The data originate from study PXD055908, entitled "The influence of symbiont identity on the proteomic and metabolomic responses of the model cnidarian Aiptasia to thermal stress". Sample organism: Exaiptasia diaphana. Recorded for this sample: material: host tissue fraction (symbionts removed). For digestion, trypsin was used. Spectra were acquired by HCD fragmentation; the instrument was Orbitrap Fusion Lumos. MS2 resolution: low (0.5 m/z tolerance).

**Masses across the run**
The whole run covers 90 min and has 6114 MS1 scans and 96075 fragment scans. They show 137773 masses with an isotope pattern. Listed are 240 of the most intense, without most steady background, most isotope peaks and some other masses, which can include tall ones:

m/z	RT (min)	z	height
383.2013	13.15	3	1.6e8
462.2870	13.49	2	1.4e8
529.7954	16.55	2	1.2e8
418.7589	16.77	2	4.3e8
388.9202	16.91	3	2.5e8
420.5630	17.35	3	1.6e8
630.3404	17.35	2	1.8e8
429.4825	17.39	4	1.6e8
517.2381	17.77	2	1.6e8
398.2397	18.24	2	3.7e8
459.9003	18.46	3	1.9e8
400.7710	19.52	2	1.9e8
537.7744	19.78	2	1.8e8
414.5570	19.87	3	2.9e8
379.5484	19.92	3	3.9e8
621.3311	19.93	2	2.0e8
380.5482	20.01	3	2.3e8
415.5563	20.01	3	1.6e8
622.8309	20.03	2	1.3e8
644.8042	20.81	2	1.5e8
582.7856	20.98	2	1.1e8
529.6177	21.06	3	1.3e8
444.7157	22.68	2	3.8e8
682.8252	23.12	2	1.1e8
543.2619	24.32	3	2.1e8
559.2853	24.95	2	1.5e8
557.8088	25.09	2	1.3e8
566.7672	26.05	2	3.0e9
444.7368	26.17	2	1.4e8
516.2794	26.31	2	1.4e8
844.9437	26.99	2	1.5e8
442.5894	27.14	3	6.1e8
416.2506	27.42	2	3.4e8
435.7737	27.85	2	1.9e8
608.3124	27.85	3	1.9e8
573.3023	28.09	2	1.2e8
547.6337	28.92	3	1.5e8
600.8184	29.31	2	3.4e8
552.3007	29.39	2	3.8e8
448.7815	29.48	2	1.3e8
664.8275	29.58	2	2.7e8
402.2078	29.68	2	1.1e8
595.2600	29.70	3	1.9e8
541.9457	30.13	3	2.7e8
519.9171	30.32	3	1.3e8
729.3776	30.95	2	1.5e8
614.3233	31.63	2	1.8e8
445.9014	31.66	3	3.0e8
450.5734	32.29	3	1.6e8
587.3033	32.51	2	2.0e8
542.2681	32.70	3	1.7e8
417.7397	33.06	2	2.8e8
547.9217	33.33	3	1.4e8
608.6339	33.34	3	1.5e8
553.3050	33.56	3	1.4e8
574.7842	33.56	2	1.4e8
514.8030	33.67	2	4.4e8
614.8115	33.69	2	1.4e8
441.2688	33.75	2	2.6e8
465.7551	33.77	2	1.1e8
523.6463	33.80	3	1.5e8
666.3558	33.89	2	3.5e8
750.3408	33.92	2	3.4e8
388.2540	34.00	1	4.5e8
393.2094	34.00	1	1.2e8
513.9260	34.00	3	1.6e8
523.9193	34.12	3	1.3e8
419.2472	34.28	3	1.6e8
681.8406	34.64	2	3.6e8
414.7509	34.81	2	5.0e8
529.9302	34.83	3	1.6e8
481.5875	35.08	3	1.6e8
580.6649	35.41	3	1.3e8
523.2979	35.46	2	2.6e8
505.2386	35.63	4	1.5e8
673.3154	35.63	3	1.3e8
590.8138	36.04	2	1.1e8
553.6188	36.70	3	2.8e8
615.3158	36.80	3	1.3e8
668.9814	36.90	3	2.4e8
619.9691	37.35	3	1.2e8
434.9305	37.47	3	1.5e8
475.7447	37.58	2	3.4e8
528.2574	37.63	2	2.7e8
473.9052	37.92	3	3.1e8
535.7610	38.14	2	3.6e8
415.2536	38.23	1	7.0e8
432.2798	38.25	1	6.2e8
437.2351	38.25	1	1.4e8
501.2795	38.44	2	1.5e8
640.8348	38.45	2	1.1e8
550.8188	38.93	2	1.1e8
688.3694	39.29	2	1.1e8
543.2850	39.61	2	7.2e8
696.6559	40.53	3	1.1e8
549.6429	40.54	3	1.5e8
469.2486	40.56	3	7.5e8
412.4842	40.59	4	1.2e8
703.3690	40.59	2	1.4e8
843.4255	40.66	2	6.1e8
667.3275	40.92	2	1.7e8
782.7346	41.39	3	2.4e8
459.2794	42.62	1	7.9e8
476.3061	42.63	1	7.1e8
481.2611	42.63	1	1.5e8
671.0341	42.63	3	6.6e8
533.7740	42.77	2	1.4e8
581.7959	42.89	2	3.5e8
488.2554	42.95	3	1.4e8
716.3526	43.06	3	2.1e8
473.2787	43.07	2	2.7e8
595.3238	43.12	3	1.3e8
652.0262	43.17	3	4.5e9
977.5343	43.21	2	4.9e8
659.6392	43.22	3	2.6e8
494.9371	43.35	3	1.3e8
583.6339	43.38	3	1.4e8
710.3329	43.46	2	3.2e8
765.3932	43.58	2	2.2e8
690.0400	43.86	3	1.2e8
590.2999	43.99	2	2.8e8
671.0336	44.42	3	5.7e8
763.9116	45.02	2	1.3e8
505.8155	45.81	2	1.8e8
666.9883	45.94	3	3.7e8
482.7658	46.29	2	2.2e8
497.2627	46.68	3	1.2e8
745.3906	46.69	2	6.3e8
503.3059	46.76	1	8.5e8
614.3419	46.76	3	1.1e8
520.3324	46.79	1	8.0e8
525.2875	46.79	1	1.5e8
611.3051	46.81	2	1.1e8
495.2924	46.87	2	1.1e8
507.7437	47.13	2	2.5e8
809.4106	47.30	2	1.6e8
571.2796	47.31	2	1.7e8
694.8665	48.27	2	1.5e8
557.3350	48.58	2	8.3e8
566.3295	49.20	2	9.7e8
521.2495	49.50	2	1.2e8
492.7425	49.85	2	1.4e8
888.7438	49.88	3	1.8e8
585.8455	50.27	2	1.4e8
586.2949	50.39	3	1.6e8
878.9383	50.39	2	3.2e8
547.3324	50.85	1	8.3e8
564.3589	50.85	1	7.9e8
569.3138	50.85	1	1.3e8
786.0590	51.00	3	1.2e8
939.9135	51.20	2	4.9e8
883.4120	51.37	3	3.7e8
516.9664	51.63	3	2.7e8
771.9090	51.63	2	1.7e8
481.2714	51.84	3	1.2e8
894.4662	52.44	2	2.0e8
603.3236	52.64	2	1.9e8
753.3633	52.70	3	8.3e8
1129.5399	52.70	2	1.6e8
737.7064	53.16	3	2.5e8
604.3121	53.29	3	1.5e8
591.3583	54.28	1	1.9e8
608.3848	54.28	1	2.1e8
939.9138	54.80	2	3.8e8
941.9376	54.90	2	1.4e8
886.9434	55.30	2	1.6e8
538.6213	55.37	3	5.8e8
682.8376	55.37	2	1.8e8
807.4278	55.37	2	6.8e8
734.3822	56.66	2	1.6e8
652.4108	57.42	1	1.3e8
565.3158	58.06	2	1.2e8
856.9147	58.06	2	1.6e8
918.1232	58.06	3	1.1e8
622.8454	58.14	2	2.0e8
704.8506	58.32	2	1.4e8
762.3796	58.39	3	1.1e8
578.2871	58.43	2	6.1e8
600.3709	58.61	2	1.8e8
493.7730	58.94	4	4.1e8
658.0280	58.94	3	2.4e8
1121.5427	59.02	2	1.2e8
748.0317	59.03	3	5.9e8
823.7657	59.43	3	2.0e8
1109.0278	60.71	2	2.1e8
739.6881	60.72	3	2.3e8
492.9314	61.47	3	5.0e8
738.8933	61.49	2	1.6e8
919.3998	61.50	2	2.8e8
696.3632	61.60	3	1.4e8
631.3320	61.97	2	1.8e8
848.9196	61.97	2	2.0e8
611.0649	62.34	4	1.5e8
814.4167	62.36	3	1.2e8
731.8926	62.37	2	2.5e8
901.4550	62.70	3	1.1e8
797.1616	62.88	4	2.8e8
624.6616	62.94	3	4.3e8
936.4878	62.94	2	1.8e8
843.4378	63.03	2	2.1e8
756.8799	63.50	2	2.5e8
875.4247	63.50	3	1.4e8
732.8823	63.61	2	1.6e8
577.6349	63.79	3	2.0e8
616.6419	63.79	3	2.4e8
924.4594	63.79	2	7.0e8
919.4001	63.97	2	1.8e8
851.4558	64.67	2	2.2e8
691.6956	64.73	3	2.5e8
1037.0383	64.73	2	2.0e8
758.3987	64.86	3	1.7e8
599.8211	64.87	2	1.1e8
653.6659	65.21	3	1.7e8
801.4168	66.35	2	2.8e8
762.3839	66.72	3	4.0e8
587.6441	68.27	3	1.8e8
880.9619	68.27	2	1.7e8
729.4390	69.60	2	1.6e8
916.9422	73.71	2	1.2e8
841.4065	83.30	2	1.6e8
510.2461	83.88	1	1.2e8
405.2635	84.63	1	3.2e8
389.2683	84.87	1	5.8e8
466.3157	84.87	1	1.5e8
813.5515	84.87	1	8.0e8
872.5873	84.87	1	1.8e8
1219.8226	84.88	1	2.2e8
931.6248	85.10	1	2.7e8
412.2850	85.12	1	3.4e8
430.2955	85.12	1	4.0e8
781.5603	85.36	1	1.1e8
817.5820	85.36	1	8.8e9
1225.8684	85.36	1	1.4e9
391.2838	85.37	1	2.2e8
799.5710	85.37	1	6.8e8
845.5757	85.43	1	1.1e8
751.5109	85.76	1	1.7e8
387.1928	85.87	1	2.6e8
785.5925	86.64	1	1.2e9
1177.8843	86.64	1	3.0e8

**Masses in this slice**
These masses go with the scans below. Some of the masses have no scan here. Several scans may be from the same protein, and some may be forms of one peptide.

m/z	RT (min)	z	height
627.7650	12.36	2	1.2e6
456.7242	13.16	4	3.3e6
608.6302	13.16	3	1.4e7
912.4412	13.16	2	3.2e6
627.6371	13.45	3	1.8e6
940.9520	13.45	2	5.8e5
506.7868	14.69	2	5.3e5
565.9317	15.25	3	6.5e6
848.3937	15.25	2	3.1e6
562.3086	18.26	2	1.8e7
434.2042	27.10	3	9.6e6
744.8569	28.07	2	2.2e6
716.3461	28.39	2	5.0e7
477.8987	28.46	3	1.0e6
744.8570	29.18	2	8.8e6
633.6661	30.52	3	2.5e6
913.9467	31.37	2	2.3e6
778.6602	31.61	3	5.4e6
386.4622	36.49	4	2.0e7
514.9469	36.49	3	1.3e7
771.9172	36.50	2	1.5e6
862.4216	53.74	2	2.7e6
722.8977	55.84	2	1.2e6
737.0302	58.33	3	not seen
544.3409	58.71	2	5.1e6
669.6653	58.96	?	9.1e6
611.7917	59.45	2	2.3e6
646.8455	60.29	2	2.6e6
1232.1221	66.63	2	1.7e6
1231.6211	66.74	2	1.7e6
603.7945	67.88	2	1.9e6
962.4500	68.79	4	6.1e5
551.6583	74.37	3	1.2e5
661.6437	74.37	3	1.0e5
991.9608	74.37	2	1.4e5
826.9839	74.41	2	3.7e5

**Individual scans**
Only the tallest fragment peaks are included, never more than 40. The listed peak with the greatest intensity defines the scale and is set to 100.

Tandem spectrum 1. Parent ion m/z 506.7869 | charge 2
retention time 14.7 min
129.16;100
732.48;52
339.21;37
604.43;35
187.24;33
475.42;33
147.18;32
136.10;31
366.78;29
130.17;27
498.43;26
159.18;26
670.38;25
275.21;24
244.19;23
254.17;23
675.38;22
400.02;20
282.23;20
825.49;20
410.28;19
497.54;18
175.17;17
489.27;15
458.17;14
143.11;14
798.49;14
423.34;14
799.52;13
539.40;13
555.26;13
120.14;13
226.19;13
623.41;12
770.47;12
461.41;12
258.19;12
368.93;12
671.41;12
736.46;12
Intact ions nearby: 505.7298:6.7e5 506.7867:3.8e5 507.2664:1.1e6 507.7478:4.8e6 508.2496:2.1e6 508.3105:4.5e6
Matched peaks:
y1-18	129.16
y1	147.18
a2	187.24
y2-18	226.19
y2	244.19
y7(2+)	400.02
b4-17	423.34
y4	458.17
b5 or y5-18	555.26
y6 or b6	670.38
y7	798.49
Possible identities: {"TIKPDDVPK": "very high"}

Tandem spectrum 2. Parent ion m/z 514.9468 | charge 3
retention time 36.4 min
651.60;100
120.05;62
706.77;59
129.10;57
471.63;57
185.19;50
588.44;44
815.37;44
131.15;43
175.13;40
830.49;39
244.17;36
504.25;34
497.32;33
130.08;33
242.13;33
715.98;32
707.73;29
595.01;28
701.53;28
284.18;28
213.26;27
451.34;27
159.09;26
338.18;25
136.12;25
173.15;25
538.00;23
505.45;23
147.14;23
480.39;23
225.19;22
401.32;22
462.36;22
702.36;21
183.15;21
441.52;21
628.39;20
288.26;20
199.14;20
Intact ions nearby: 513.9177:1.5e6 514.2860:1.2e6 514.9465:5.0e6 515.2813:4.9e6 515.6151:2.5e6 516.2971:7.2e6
Matched peaks:
immonium Y	136.12
y1	175.13
b2-17	225.19
b2	242.13
y2	338.18
y3	451.34
y4	588.44
y9(2+)	595.01
y10(2+)	651.60
y5	701.53
y6	830.49
Possible identities: {"IQLDDKELHIYR": "very high"}

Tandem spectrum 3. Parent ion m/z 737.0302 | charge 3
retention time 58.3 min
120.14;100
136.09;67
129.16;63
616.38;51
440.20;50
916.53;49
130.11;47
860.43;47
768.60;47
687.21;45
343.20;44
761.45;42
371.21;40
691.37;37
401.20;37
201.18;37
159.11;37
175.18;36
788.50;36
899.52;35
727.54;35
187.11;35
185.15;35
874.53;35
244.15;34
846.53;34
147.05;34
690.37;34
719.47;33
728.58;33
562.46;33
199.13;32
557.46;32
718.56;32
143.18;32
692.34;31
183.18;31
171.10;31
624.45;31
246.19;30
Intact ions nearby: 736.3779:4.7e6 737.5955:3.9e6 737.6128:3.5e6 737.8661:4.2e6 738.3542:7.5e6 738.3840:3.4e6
Matched peaks:
immonium Y	136.09
y1	147.05
b2	201.18
y5	562.46
y13(2+)	687.21
y6	690.37
y14(2+)	768.60
y8	860.43
Possible identities: {"EAC[+57.0215]LEAYTGIIQGLKGDNEK": "high"}

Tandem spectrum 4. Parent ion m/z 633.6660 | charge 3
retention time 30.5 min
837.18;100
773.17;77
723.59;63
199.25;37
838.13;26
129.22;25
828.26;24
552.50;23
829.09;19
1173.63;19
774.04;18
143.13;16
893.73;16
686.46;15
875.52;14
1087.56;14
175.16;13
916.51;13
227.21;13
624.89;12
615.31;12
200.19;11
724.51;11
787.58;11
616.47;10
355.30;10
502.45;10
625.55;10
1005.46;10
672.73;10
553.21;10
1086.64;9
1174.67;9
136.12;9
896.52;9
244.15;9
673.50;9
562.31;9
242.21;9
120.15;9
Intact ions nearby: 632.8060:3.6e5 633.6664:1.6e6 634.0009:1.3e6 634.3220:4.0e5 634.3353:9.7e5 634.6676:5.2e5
Matched peaks:
y1	175.16
a2	199.25
b2	227.21
b3	355.30
y4	562.31
y11(2+)	672.73
y12(2+)	723.59
y13(2+)	773.17
y14(2+)	837.18
y7	875.52
y15(2+)	893.73
y9	1087.56
Possible identities: {"LLQVTTRPDANQC[+57.0215]NLR": "very high"}

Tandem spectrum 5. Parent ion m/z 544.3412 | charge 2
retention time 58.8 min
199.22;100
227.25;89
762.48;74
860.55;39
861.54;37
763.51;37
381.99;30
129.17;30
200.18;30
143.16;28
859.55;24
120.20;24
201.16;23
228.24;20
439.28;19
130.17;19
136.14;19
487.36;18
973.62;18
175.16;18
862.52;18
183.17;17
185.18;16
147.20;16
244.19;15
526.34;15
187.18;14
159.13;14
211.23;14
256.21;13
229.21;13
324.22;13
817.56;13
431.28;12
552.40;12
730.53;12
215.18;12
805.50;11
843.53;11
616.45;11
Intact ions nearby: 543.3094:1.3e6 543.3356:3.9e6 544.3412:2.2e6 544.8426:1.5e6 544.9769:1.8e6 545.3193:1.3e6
Matched peaks:
y1-18	129.17
immonium Y	136.14
y1	147.20
a2	199.22
b2	227.25
y6(2+)	381.99
y7(2+)	431.28
y3	439.28
y4	552.40
y6	762.48
y6+i	763.51
y7-18	843.53
y7	861.54
y7+i	862.52
Possible identities: {"LLVPLLYEK": "high"}

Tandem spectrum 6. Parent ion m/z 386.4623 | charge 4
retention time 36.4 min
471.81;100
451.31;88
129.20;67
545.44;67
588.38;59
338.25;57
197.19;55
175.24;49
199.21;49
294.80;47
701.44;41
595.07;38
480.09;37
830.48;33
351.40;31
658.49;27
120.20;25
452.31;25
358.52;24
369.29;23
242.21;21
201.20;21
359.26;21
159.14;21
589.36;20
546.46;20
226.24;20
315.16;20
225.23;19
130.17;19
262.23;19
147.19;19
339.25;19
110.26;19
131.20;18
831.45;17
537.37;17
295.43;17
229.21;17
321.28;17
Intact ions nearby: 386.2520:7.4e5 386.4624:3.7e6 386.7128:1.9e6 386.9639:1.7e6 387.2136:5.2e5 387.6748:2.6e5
Same neutral mass as scan 2, at another charge and at about the same time. Shared peaks include that scan's b2, y1, y2, y3, y4, y5, y6 and y9(2+).
Matched peaks:
immonium H	110.26
y1	175.24
b2-17	225.23
y3(2+)	226.24
b2	242.21
y4(2+)	294.80
y2-17	321.28
y2	338.25
y5(2+)	351.40
y3	451.31
y7(2+)	480.09
y8(2+)	537.37
y4	588.38
y4+i	589.36
y9(2+)	595.07
y5	701.44
y6	830.48
y6+i	831.45
Possible identities: {"IQLDDKELHIYR": "very high"}

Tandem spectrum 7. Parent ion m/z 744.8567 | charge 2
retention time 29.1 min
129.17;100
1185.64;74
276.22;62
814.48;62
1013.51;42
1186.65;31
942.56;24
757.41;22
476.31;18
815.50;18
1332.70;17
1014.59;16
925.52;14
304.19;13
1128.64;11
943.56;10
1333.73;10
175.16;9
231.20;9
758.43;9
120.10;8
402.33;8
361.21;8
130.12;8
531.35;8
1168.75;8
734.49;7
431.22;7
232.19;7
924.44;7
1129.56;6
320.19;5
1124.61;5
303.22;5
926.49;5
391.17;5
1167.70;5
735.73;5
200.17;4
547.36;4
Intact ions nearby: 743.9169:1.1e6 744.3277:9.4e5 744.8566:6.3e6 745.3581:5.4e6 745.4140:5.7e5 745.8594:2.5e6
Matched peaks:
immonium F	120.10
a1	129.17
y1	175.16
a2	276.22
y2	303.22
b2	304.19
b3	361.21
y3	402.33
b4	476.31
y4	531.35
b5	547.36
y6	757.41
y6+i	758.43
y7	814.48
y7+i	815.50
y8-18	924.44
y8-17	925.52
y8-17+i	926.49
y8	942.56
y8+i	943.56
y9	1013.51
y9+i	1014.59
y10	1128.64
y10+i	1129.56
y11-18	1167.70
y11	1185.64
y12	1332.70
y12+i	1333.73
Possible identities: {"[+57.0215]-VFGDAQGPEEVQR": "moderate"}

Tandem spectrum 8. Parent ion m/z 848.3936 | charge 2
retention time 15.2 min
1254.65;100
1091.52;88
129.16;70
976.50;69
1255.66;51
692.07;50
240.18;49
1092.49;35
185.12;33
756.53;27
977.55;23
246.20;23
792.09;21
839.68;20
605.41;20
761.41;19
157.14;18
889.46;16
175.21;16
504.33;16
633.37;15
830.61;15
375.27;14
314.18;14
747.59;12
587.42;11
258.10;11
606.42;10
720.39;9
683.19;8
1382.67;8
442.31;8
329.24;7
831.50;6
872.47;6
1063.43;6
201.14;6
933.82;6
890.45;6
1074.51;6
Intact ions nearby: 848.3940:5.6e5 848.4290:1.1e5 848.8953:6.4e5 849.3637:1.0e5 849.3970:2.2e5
Matched peaks:
y1-18 or a2	157.14
y1	175.21
b2	185.12
y2	246.20
b3	314.18
y3	375.27
b4	442.31
y4	504.33
b5-18	587.42
b5	605.41
b5+i	606.42
y5	633.37
y11(2+)	692.07
b6	720.39
y12-18(2+)	747.59
y12(2+)	756.53
y6	761.41
y13(2+)	792.09
prec-18(2+)	839.68
y7-17	872.47
y7	889.46
y7+i	890.45
y8	976.50
y8+i	977.55
b9	1063.43
y9-17	1074.51
y9	1091.52
y9+i	1092.49
y10	1254.65
y10+i	1255.66
y11	1382.67
Possible identities: {"LAEKYDSQQEEEAR": "very high"}

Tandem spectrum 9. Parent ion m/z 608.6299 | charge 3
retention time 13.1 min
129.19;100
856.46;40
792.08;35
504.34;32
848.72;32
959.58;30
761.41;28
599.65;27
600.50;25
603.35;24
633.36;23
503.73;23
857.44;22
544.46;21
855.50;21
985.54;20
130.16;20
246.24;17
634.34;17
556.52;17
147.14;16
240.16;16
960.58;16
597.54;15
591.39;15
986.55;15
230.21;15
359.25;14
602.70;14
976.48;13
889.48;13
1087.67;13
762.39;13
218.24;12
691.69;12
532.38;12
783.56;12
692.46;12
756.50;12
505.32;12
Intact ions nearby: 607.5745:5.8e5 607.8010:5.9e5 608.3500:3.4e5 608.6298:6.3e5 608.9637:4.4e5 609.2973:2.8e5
Against scan 8, the neutral mass is about 128.10 Da heavier. The peaks in common include that scan's y4, y5, y6, y7, y8, y11(2+), y12(2+) and y13(2+).
Matched peaks:
y2	246.24
y4	504.34
y4+i	505.32
b9(2+)	532.38
prec-18(3+)	602.70
y5	633.36
y11(2+)	691.69
y12(2+)	756.50
y6	761.41
y6+i	762.39
y13(2+)	792.08
y14(2+)	848.72
y7	889.48
y8	976.48
Possible identities: {"KLAEKYDSQQEEEAR": "very high"}

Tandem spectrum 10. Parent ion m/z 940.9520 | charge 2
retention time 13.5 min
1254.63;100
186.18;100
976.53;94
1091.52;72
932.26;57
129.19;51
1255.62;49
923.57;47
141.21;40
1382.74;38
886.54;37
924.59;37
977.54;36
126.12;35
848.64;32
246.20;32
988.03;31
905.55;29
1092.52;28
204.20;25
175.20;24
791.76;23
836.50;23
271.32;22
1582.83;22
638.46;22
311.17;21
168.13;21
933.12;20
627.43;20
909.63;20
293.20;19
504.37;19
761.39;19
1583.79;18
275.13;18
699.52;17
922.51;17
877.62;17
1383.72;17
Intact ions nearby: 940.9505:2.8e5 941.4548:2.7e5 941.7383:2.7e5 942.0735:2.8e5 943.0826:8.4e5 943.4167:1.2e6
Relative to scan 9, this peptide measures about 57.02 Da heavier. Recurring here: scan 9's y2, y4, y6, y8, y13(2+) and y14(2+).
Matched peaks:
y1	175.20
b1	186.18
y2	246.20
a2	271.32
y4	504.37
b5	627.43
y6	761.39
y13(2+)	791.76
y14(2+)	848.64
a7	877.62
b7	905.55
prec-18(2+)	932.26
y8	976.53
y8+i	977.54
y9	1091.52
y9+i	1092.52
y10	1254.63
y10+i	1255.62
y11	1382.74
y11+i	1383.72
y13	1582.83
y13+i	1583.79
Possible identities: {"[+57.0215]-KLAEKYDSQQEEEAR": "moderate", "K[+57.0215]LAEKYDSQQEEEAR": "very low"}
Too few site-determining ions to place the modification firmly.

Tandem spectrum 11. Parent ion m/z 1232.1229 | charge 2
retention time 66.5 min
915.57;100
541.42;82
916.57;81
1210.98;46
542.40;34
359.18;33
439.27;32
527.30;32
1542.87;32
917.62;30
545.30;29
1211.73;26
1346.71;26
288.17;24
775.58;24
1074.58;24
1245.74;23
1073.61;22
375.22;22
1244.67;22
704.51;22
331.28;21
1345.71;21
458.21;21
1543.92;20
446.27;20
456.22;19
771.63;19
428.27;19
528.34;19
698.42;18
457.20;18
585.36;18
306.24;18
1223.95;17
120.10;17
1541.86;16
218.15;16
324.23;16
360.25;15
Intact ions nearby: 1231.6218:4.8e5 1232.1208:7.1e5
Matched peaks:
immonium F	120.10
y2	218.15
b3-18	288.17
b3	306.24
y3	331.28
b4-18	359.18
b5-18	446.27
y5	541.42
y5+i	542.40
b6-18	545.30
y6	704.51
y15(2+)	771.63
y8	915.57
y10	1073.61
y12	1244.67
y13	1345.71
y15	1541.86
Possible identities: {"GFTASVGWDPVTGNGTPNYPLLAK with an M+1 precursor": "high"}

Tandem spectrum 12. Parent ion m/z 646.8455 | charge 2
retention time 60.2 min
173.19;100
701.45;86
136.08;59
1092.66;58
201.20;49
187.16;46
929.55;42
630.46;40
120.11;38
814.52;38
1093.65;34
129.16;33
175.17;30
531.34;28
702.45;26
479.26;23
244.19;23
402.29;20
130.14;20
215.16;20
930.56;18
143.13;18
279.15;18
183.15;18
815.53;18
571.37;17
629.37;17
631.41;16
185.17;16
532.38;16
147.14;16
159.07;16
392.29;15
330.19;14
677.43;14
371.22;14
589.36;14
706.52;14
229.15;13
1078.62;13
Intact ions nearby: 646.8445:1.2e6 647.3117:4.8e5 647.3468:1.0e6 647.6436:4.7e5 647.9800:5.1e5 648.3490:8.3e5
Matched peaks:
immonium Y	136.08
a2	173.19
y1	175.17
b2-18	183.15
b2	201.20
y3	402.29
b4	479.26
y4	531.34
y5	630.46
y5+i	631.41
y6	701.45
y6+i	702.45
y7	814.52
y7+i	815.53
y8	929.55
y8+i	930.56
y9	1092.66
y9+i	1093.65
Possible identities: {"SIYDIAVELNR": "very high"}

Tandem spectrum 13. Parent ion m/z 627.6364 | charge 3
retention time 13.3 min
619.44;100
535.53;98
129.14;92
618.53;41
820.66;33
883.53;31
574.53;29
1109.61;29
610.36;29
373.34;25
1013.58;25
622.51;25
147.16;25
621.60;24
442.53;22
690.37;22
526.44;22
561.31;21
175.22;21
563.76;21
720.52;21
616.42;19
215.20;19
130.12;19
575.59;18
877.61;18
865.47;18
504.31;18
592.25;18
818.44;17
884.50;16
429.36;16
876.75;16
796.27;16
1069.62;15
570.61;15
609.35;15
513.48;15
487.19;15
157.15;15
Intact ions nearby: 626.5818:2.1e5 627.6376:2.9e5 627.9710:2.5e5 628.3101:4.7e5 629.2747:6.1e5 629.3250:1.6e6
Matched peaks:
y1-18 or b3(2+)	157.15
y1	175.22
b4	442.53
y4	504.31
b5	570.61
y5	690.37
y11(2+)	720.52
y6	818.44
y13(2+)	820.66
Possible identities: {"KLAEKYDSQQE[+57.0215]EEAR": "very low", "KLAEKYDSQQEE[+57.0215]EAR": "very low", "KLAEKYDSQQEEE[+57.0215]AR": "very low"}
Too few site-determining ions to place the modification firmly.

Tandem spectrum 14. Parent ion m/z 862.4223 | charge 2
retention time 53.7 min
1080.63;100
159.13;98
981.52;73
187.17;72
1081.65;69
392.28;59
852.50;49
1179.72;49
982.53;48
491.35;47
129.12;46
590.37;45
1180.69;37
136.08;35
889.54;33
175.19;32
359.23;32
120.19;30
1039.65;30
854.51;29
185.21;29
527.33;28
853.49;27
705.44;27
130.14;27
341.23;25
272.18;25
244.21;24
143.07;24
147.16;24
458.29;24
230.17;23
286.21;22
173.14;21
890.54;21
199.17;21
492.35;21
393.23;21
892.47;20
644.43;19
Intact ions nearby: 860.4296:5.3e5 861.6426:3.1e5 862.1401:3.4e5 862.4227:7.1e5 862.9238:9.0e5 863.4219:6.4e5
Matched peaks:
immonium F	120.19
y1-18	129.12
y1	147.16
a2	159.13
b2	187.17
y2-18	230.17
b3	244.21
b4-18	341.23
b4	359.23
y4	392.28
y4+i	393.23
y5	491.35
y5+i	492.35
b6-18	527.33
y6	590.37
b7	644.43
y7	705.44
y8	852.50
y9	981.52
y9+i	982.53
y10	1080.63
y10+i	1081.65
y11	1179.72
y11+i	1180.69
Possible identities: {"SVGDGEVVEFDVVSGTK": "very high"}

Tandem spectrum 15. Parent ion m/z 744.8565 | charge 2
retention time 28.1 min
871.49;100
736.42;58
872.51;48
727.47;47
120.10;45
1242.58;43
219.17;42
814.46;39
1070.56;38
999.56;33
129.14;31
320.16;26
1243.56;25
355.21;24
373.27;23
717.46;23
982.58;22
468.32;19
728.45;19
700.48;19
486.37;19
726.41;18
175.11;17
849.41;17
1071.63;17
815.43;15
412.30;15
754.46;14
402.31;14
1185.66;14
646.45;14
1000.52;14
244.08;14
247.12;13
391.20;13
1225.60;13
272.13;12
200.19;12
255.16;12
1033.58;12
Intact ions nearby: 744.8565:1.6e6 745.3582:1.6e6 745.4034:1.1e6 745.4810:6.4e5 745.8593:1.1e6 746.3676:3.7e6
Matched peaks:
immonium F	120.10
y1	175.11
a2	219.17
b2	247.12
a4	391.20
y3	402.31
y5	717.46
b8-18	754.46
y6	814.46
y6+i	815.43
y7	871.49
y7+i	872.51
y8-17	982.58
y8	999.56
y8+i	1000.52
y9	1070.56
y9+i	1071.63
y10	1185.66
y11-17	1225.60
y11	1242.58
y11+i	1243.56
Possible identities: {"VFGDAQGPEE[+57.0215]VQR": "very low", "VFGDAQGPE[+57.0215]EVQR": "very low"}
Too few site-determining ions to place the modification firmly.

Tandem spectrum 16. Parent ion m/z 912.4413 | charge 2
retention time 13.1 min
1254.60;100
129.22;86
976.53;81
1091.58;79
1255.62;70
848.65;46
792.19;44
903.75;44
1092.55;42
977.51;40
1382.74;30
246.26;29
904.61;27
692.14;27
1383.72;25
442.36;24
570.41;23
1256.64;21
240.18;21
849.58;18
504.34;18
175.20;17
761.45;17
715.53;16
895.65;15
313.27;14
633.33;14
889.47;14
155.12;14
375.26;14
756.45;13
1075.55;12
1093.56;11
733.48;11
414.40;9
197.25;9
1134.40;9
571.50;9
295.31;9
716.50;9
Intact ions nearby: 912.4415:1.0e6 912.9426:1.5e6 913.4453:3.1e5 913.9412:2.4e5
The same neutral mass as scan 9, at another charge and at about the same time. The peaks in common include that scan's y4, y5, y6, y7, y8, y11(2+), y12(2+) and y13(2+).
Matched peaks:
y1	175.20
y2	246.26
b3-18	295.31
b3	313.27
y3	375.26
a4	414.40
b4	442.36
y4	504.34
b5	570.41
b5+i	571.50
y5	633.33
y11(2+)	692.14
b6-18	715.53
b6	733.48
y12(2+)	756.45
y6	761.45
y13(2+)	792.19
y14(2+) or b7	848.65
y7	889.47
prec-18(2+)	903.75
y8	976.53
y8+i	977.51
y9	1091.58
y9+i	1092.55
y10	1254.60
y10+i	1255.62
y11	1382.74
y11+i	1383.72
Possible identities: {"KLAEKYDSQQEEEAR": "very high"}

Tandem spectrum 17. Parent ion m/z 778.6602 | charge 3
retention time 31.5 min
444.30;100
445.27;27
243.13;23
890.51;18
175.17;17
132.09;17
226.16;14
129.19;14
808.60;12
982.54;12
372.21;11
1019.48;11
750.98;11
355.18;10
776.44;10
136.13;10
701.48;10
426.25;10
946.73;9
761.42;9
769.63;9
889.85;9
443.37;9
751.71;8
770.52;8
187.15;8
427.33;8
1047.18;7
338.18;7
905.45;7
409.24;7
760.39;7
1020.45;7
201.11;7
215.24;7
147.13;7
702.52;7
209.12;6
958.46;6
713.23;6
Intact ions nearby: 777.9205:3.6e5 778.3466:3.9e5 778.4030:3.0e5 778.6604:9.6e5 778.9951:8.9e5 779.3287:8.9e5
Matched peaks:
immonium Y	136.13
y1	175.17
a2	215.24
b2-17	226.16
b2	243.13
b3-17	355.18
b3	372.21
b4-17 or y4-18	426.25
b4	443.37
y4	444.30
y4+i	445.27
y13(2+) or b6-18	701.48
y14(2+)	750.98
y7	776.44
y15(2+) or b15(2+)	808.60
y16(2+)	889.85
y8	905.45
y17(2+)	946.73
y9	1019.48
y9+i	1020.45
Possible identities: {"NQEALYDVTSGHNEGC[+57.0215]DPGDR": "very high"}

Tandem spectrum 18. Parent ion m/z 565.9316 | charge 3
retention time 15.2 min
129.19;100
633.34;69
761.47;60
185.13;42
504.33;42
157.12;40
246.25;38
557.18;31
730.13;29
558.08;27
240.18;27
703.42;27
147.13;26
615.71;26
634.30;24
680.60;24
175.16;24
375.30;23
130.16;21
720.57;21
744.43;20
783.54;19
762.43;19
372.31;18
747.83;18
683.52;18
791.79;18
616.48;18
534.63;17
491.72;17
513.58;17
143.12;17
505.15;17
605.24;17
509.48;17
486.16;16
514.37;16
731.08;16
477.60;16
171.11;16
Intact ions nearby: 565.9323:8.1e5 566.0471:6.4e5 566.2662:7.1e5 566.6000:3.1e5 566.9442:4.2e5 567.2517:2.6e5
The same neutral mass as scan 8, in a different charge state and at about the same time. Shared peaks include that scan's b6, y1, y2, y3, y4, y5, y6 and y13(2+).
Matched peaks:
a2 or y1-18	157.12
y1	175.16
b2	185.13
y2	246.25
y3	375.30
y4	504.33
y4+i	505.15
y5	633.34
y5+i	634.30
b6-17	703.42
b6	720.57
y6-17	744.43
y6	761.47
y6+i	762.43
y13(2+)	791.79
Possible identities: {"LAEKYDSQQEEEAR": "very high"}

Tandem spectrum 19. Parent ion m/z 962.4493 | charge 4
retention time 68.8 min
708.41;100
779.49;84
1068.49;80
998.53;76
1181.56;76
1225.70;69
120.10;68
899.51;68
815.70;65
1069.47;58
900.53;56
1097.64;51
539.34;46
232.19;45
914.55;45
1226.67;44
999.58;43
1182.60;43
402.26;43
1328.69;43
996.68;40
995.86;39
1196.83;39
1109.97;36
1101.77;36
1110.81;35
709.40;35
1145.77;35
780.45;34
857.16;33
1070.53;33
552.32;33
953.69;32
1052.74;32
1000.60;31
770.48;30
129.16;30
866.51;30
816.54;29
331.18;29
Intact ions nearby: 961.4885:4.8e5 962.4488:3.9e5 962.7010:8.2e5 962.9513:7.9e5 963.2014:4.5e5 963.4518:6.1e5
Matched peaks:
immonium F	120.10
y2	232.19
y3	331.18
y4	402.26
y5	539.34
b5	552.32
b7	708.41
b7+i	709.40
b8 or b15(2+)	779.49
y16(2+)	857.16
b9	866.51
y8	899.51
y17(2+)	914.55
y18(2+)	995.86
y9	998.53
y9+i	999.58
y19(2+)	1052.74
b11	1068.49
b11+i	1069.47
y10	1097.64
y20(2+)	1109.97
y21(2+)	1145.77
b12	1181.56
b12+i	1182.60
y12	1225.70
y12+i	1226.67
b13	1328.69
Possible identities: {"HADDLGVASSDLFQTADLYDNQNMGAVVSC[+57.0215]IHAVGR": "very high"}

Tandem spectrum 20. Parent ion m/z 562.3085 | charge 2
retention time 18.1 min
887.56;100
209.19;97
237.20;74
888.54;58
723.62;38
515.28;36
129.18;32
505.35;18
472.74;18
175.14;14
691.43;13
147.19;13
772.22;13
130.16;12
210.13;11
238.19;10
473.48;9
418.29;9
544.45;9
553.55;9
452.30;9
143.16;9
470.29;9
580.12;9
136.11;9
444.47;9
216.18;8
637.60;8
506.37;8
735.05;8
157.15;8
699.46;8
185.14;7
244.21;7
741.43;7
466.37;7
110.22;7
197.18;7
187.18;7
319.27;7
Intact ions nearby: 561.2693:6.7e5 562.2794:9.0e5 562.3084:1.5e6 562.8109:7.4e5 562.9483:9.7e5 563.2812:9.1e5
Matched peaks:
y1-18	129.18
y1	147.19
a2	209.19
b2	237.20
y3	319.27
y4	418.29
y9(2+)	444.47
y5	505.35
y5+i	506.37
prec-18(2+)	553.55
y7	691.43
y9	887.56
y9+i	888.54
Possible identities: {"HVPVSVSVGDK": "very high"}

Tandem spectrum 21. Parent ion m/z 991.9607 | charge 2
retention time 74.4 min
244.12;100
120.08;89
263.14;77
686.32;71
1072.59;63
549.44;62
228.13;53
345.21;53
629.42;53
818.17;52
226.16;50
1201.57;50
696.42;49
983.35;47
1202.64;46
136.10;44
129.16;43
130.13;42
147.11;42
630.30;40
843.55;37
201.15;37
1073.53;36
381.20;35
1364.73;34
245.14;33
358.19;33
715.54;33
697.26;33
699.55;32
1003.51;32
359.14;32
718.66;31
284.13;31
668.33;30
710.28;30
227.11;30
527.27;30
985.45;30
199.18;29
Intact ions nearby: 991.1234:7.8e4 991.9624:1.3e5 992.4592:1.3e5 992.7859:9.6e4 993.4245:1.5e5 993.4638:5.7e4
Matched peaks:
y1-18	129.16
immonium Y	136.10
y1	147.11
y2-18	226.16
y2	244.12
b2	263.14
y3	345.21
b3-18	358.19
y5	549.44
y6	696.42
y7	843.55
prec-18(2+)	983.35
y9	1072.59
y9+i	1073.53
y10	1201.57
y10+i	1202.64
y11	1364.73
Possible identities: {"FDINEYETQFFGFTPK": "very high"}

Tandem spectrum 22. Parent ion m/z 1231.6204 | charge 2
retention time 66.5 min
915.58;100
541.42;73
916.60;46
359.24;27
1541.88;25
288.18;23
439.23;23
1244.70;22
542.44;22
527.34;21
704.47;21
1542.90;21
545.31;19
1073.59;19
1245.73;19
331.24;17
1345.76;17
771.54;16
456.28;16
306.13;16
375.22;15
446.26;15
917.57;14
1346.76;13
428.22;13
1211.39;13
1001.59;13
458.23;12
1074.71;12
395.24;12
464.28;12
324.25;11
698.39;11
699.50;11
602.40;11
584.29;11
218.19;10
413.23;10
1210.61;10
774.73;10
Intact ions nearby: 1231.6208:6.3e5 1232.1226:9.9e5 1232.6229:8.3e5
Matched peaks:
y2	218.19
b3-18	288.18
b3	306.13
y3	331.24
b4-18	359.24
b5-18	446.26
b5	464.28
y5	541.42
y5+i	542.44
b6-18	545.31
b7-18	602.40
y6	704.47
y15(2+)	771.54
y8	915.58
y8+i	916.60
y10	1073.59
y10+i	1074.71
y12	1244.70
y12+i	1245.73
y13	1345.76
y13+i	1346.76
y15	1541.88
y15+i	1542.90
Possible identities: {"GFTASVGWDPVTGNGTPNYPLLAK": "high"}

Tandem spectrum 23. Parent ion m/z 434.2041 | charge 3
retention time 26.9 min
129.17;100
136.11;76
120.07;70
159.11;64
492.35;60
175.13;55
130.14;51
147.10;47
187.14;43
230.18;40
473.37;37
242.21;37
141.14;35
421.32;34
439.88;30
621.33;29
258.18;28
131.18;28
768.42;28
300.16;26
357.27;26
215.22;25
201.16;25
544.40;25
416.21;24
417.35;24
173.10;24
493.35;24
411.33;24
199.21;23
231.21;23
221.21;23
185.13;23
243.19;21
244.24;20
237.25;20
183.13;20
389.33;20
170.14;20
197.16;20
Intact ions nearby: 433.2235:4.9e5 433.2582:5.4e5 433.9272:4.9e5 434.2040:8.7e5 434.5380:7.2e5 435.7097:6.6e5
Matched peaks: none made
Possible identities: no reliable match

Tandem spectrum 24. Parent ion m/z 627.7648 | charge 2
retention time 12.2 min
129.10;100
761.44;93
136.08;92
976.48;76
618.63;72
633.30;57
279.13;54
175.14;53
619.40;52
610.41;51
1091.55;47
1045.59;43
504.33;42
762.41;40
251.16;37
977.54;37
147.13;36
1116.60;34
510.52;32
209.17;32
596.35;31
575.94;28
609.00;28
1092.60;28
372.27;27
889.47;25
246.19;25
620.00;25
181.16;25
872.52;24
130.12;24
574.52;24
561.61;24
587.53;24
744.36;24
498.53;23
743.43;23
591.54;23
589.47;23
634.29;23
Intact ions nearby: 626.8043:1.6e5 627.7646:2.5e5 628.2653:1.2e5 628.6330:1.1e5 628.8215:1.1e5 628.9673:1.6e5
Compared with scan 8, this peptide measures about 441.26 Da lighter. Shared peaks include that scan's y1, y2, y4, y5, y6, y7, y8 and y9. Moved by the same mass: scan 8's b6 to 279.13 (b2 here).
Matched peaks:
y1	175.14
y2	246.19
a2	251.16
b2	279.13
y6-18(2+)	372.27
y4	504.33
prec-18(2+)	618.63
y5	633.30
y5+i	634.29
y6-18	743.43
y6-17	744.36
y6	761.44
y6+i	762.41
y7	889.47
y8	976.48
y8+i	977.54
y9	1091.55
y9+i	1092.60
Possible identities: {"YDSQQEEEAR": "very high"}

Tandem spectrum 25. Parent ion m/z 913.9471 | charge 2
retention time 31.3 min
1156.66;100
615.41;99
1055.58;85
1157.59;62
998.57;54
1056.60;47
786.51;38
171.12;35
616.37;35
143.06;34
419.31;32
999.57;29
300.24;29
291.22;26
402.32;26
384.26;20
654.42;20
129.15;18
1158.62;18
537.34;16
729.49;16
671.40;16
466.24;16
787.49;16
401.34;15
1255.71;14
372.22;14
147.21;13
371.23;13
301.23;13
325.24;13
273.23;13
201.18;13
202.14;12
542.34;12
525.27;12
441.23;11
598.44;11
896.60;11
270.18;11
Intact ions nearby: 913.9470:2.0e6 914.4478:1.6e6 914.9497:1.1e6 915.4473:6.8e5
Matched peaks:
y1-18	129.15
a2	143.06
y1	147.21
b2	171.12
y3-18	273.23
y3	291.22
b3	300.24
b4	371.23
y4-18	401.34
y4-17	402.32
y4	419.31
b5-17	441.23
y6-17	598.44
y6	615.41
y6+i	616.37
b7-17	654.42
b7	671.40
y7	729.49
y8	786.51
y8+i	787.49
y10	998.57
y10+i	999.57
y11	1055.58
y11+i	1056.60
y12	1156.66
y12+i	1157.59
y13	1255.71
Possible identities: {"GLEASNVTGPDGNPVQGSK": "very high"}

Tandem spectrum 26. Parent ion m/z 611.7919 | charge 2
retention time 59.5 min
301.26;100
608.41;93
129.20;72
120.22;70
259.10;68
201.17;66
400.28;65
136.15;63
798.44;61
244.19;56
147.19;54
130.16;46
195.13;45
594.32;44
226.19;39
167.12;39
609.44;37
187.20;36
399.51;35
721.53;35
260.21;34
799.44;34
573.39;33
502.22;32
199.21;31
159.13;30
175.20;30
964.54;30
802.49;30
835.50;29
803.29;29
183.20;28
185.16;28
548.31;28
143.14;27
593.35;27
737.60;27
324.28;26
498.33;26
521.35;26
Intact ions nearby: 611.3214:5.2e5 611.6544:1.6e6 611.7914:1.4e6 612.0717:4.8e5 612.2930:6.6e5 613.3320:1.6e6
Matched peaks:
immonium F	120.22
y1-18	129.20
y1	147.19
b2	259.10
b4	502.22
y4	521.35
y5	608.41
y5+i	609.44
y6	721.53
y7	835.50
y8	964.54
Possible identities: {"[-17.0265]-QM[+15.9949]ENISNFLK": "very high"}

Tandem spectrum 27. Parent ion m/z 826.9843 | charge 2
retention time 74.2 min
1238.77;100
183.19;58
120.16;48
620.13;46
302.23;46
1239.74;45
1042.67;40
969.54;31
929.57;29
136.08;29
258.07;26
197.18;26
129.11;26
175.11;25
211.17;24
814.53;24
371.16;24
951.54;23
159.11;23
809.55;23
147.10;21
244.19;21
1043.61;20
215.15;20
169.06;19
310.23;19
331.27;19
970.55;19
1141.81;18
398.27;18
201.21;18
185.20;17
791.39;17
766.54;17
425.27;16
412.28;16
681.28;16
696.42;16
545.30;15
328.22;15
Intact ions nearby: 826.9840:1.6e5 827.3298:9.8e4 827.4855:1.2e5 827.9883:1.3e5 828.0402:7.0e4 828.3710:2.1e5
Matched peaks:
immonium F	120.16
y1-18	129.11
y1	147.10
y2	244.19
b3	302.23
y3	331.27
b4-17	398.27
y4-18	412.28
y12(2+)	620.13
a7	696.42
y8	814.53
y9	929.57
y10	1042.67
y10+i	1043.61
y11	1141.81
y12	1238.77
y12+i	1239.74
Possible identities: {"GFPLPVIDGITLVSPK": "very high"}

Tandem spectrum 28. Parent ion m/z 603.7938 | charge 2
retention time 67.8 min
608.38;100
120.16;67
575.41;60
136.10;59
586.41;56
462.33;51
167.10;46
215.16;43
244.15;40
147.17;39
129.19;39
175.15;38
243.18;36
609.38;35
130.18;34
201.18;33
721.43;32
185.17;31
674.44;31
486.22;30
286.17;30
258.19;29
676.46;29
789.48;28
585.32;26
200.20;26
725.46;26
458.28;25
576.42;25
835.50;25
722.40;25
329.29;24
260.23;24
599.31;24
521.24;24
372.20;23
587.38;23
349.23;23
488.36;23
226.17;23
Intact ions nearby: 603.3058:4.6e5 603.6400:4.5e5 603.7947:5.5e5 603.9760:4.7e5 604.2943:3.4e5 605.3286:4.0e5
Relative to scan 26, the neutral mass is about 16.00 Da lighter. Recurring here: that scan's y1, y4, y5, y6 and y7. Moved by the same mass: scan 26's b2 to 243.18, b4 to 486.22.
Matched peaks:
immonium F	120.16
y1-18	129.19
y1	147.17
a2	215.16
b2-17	226.17
b2	243.18
y2	260.23
b3	372.20
a4	458.28
b4	486.22
y4	521.24
b5	599.31
y5	608.38
y5+i	609.38
y6	721.43
y7	835.50
Possible identities: {"[-17.0265]-QMENISNFLK": "very high"}

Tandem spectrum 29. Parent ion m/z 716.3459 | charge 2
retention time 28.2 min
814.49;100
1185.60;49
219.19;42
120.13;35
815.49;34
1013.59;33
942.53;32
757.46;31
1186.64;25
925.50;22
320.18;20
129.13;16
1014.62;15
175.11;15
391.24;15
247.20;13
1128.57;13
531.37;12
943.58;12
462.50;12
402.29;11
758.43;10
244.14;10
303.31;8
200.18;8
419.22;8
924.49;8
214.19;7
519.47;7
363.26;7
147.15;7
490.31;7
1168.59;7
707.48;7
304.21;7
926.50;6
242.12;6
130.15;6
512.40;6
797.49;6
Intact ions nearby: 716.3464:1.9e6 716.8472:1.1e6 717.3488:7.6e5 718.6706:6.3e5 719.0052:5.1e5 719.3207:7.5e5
Matched peaks:
immonium F	120.13
y1	175.11
a2	219.19
b2	247.20
y2	303.31
b3	304.21
a4	391.24
y3	402.29
b4	419.22
b5	490.31
y4	531.37
prec-18(2+)	707.48
y6	757.46
y6+i	758.43
y7-17	797.49
y7	814.49
y7+i	815.49
y8-18	924.49
y8-17	925.50
y8-17+i	926.50
y8	942.53
y8+i	943.58
y9	1013.59
y9+i	1014.62
y10	1128.57
y11-17	1168.59
y11	1185.60
y11+i	1186.64
Possible identities: {"VFGDAQGPEEVQR": "very high"}

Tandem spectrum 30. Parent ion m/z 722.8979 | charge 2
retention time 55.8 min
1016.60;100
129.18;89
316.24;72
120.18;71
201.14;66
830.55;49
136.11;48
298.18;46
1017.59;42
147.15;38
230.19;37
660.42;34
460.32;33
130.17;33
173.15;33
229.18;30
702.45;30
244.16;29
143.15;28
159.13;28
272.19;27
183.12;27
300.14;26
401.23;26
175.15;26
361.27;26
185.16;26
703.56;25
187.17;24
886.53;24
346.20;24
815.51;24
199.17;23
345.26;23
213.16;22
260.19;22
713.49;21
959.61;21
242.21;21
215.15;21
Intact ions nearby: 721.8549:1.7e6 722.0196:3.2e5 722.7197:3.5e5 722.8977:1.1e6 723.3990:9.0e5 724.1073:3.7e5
Matched peaks:
y1-18	129.18
y1	147.15
a2	173.15
b2-18	183.12
b2	201.14
y2-18	242.21
y2	260.19
b3-18	298.18
b3	316.24
y3	361.27
a4	401.23
y4	460.32
y6	660.42
y8	830.55
y9	959.61
y10	1016.60
y10+i	1017.59
Possible identities: {"LSDIGEGIAEVTLK": "very high"}

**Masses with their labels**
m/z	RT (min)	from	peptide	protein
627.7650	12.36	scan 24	YDSQQEEEAR	Calponin-homology (CH) domain-containing protein (A0A913YDV9)
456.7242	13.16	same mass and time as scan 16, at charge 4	KLAEKYDSQQEEEAR	Calponin-homology (CH) domain-containing protein (A0A913YDV9)
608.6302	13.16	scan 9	KLAEKYDSQQEEEAR	Calponin-homology (CH) domain-containing protein (A0A913YDV9)
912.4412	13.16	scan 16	KLAEKYDSQQEEEAR	Calponin-homology (CH) domain-containing protein (A0A913YDV9)
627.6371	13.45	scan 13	KLAEKYDSQQE[+57.0215]EEAR (only a guess)	Calponin-homology (CH) domain-containing protein (A0A913YDV9), if the peptide is right
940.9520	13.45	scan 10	[+57.0215]-KLAEKYDSQQEEEAR (site uncertain)	Calponin-homology (CH) domain-containing protein (A0A913YDV9)
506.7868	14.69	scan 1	TIKPDDVPK	Bactericidal permeability-increasing protein (A0A913WPP9)
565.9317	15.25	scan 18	LAEKYDSQQEEEAR	Calponin-homology (CH) domain-containing protein (A0A913YDV9)
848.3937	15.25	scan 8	LAEKYDSQQEEEAR	Calponin-homology (CH) domain-containing protein (A0A913YDV9)
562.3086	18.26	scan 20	HVPVSVSVGDK	10 kDa heat shock protein, mitochondrial (A0A913XWB1)
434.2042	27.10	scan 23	unknown	-
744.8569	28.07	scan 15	VFGDAQGPEE[+57.0215]VQR (only a guess)	Calponin-homology (CH) domain-containing protein (A0A913YDV9), if the peptide is right
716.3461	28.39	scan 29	VFGDAQGPEEVQR	Calponin-homology (CH) domain-containing protein (A0A913YDV9)
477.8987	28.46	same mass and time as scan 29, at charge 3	VFGDAQGPEEVQR	Calponin-homology (CH) domain-containing protein (A0A913YDV9)
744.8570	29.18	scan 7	[+57.0215]-VFGDAQGPEEVQR (uncertain)	Calponin-homology (CH) domain-containing protein (A0A913YDV9), if the peptide is right
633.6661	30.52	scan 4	LLQVTTRPDANQC[+57.0215]NLR	Importin N-terminal domain-containing protein (A0A913XVI3)
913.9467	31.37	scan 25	GLEASNVTGPDGNPVQGSK	CSD domain-containing protein (A0A913XFC3)
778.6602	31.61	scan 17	NQEALYDVTSGHNEGC[+57.0215]DPGDR	Tripeptidyl-peptidase 1 (A0A913XXA2)
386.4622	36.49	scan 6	IQLDDKELHIYR	10 kDa heat shock protein, mitochondrial (A0A913XWB1)
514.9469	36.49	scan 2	IQLDDKELHIYR	10 kDa heat shock protein, mitochondrial (A0A913XWB1)
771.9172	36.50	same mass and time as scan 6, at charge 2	IQLDDKELHIYR	10 kDa heat shock protein, mitochondrial (A0A913XWB1)
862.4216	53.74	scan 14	SVGDGEVVEFDVVSGTK	CSD domain-containing protein (A0A913XFC3)
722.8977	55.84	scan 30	LSDIGEGIAEVTLK	Dihydrolipoamide acetyltransferase component of pyruvate dehydrogenase complex (A0A913YAU6)
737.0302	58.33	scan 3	EAC[+57.0215]LEAYTGIIQGLKGDNEK	Importin N-terminal domain-containing protein (A0A913XVI3)
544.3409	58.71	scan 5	LLVPLLYEK	Bactericidal permeability-increasing protein (A0A913WPP9)
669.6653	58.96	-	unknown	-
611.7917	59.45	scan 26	[-17.0265]-QM[+15.9949]ENISNFLK	Calponin-homology (CH) domain-containing protein (A0A913YDV9)
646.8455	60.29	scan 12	SIYDIAVELNR	Dihydrolipoamide acetyltransferase component of pyruvate dehydrogenase complex (A0A913YAU6)
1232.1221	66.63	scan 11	GFTASVGWDPVTGNGTPNYPLLAK with an M+1 precursor	Tripeptidyl-peptidase 1 (A0A913XXA2)
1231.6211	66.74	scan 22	GFTASVGWDPVTGNGTPNYPLLAK	Tripeptidyl-peptidase 1 (A0A913XXA2)
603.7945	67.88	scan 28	[-17.0265]-QMENISNFLK	Calponin-homology (CH) domain-containing protein (A0A913YDV9)
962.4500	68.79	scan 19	HADDLGVASSDLFQTADLYDNQNMGAVVSC[+57.0215]IHAVGR	Calponin-homology (CH) domain-containing protein (A0A913YDV9)
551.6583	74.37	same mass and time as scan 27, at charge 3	GFPLPVIDGITLVSPK	Bactericidal permeability-increasing protein (A0A913WPP9)
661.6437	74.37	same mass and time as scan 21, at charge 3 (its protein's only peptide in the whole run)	FDINEYETQFFGFTPK	Uncharacterized protein (A0A913YAT2) (rests on one peptide)
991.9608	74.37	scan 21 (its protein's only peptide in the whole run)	FDINEYETQFFGFTPK	Uncharacterized protein (A0A913YAT2) (rests on one peptide)
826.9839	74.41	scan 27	GFPLPVIDGITLVSPK	Bactericidal permeability-increasing protein (A0A913WPP9)

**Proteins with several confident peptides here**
- Scans 1, 5 and 27: 3 peptides of Bactericidal permeability-increasing protein (A0A913WPP9). These scans cover residues 296-304, 317-325 and 443-458 of its 504 residues.
- Scans 2, 6 and 20: 2 peptides of 10 kDa heat shock protein, mitochondrial (A0A913XWB1). These scans cover residues 60-70 and 81-92 of its 102 residues.
- Scans 3 and 4: 2 peptides of Importin N-terminal domain-containing protein (A0A913XVI3). These scans cover residues 512-527 and 766-785 of its 878 residues.
- Scans 8, 9, 10, 16, 18, 19, 24, 26, 28 and 29: 6 peptides of Calponin-homology (CH) domain-containing protein (A0A913YDV9). These scans cover residues 17-31, 42-54 and 84-129 of its 195 residues. Scans 7, 13 and 15 may belong here too.
- Scans 11, 17 and 22: 2 peptides of Tripeptidyl-peptidase 1 (A0A913XXA2). These scans cover residues 518-562 of its 566 residues.
- Scans 12 and 30: 2 peptides of Dihydrolipoamide acetyltransferase component of pyruvate dehydrogenase complex (A0A913YAU6). These scans cover residues 71-84 and 407-417 of its 523 residues.
- Scans 14 and 25: 2 peptides of CSD domain-containing protein (A0A913XFC3). These scans cover residues 66-101 of its 281 residues.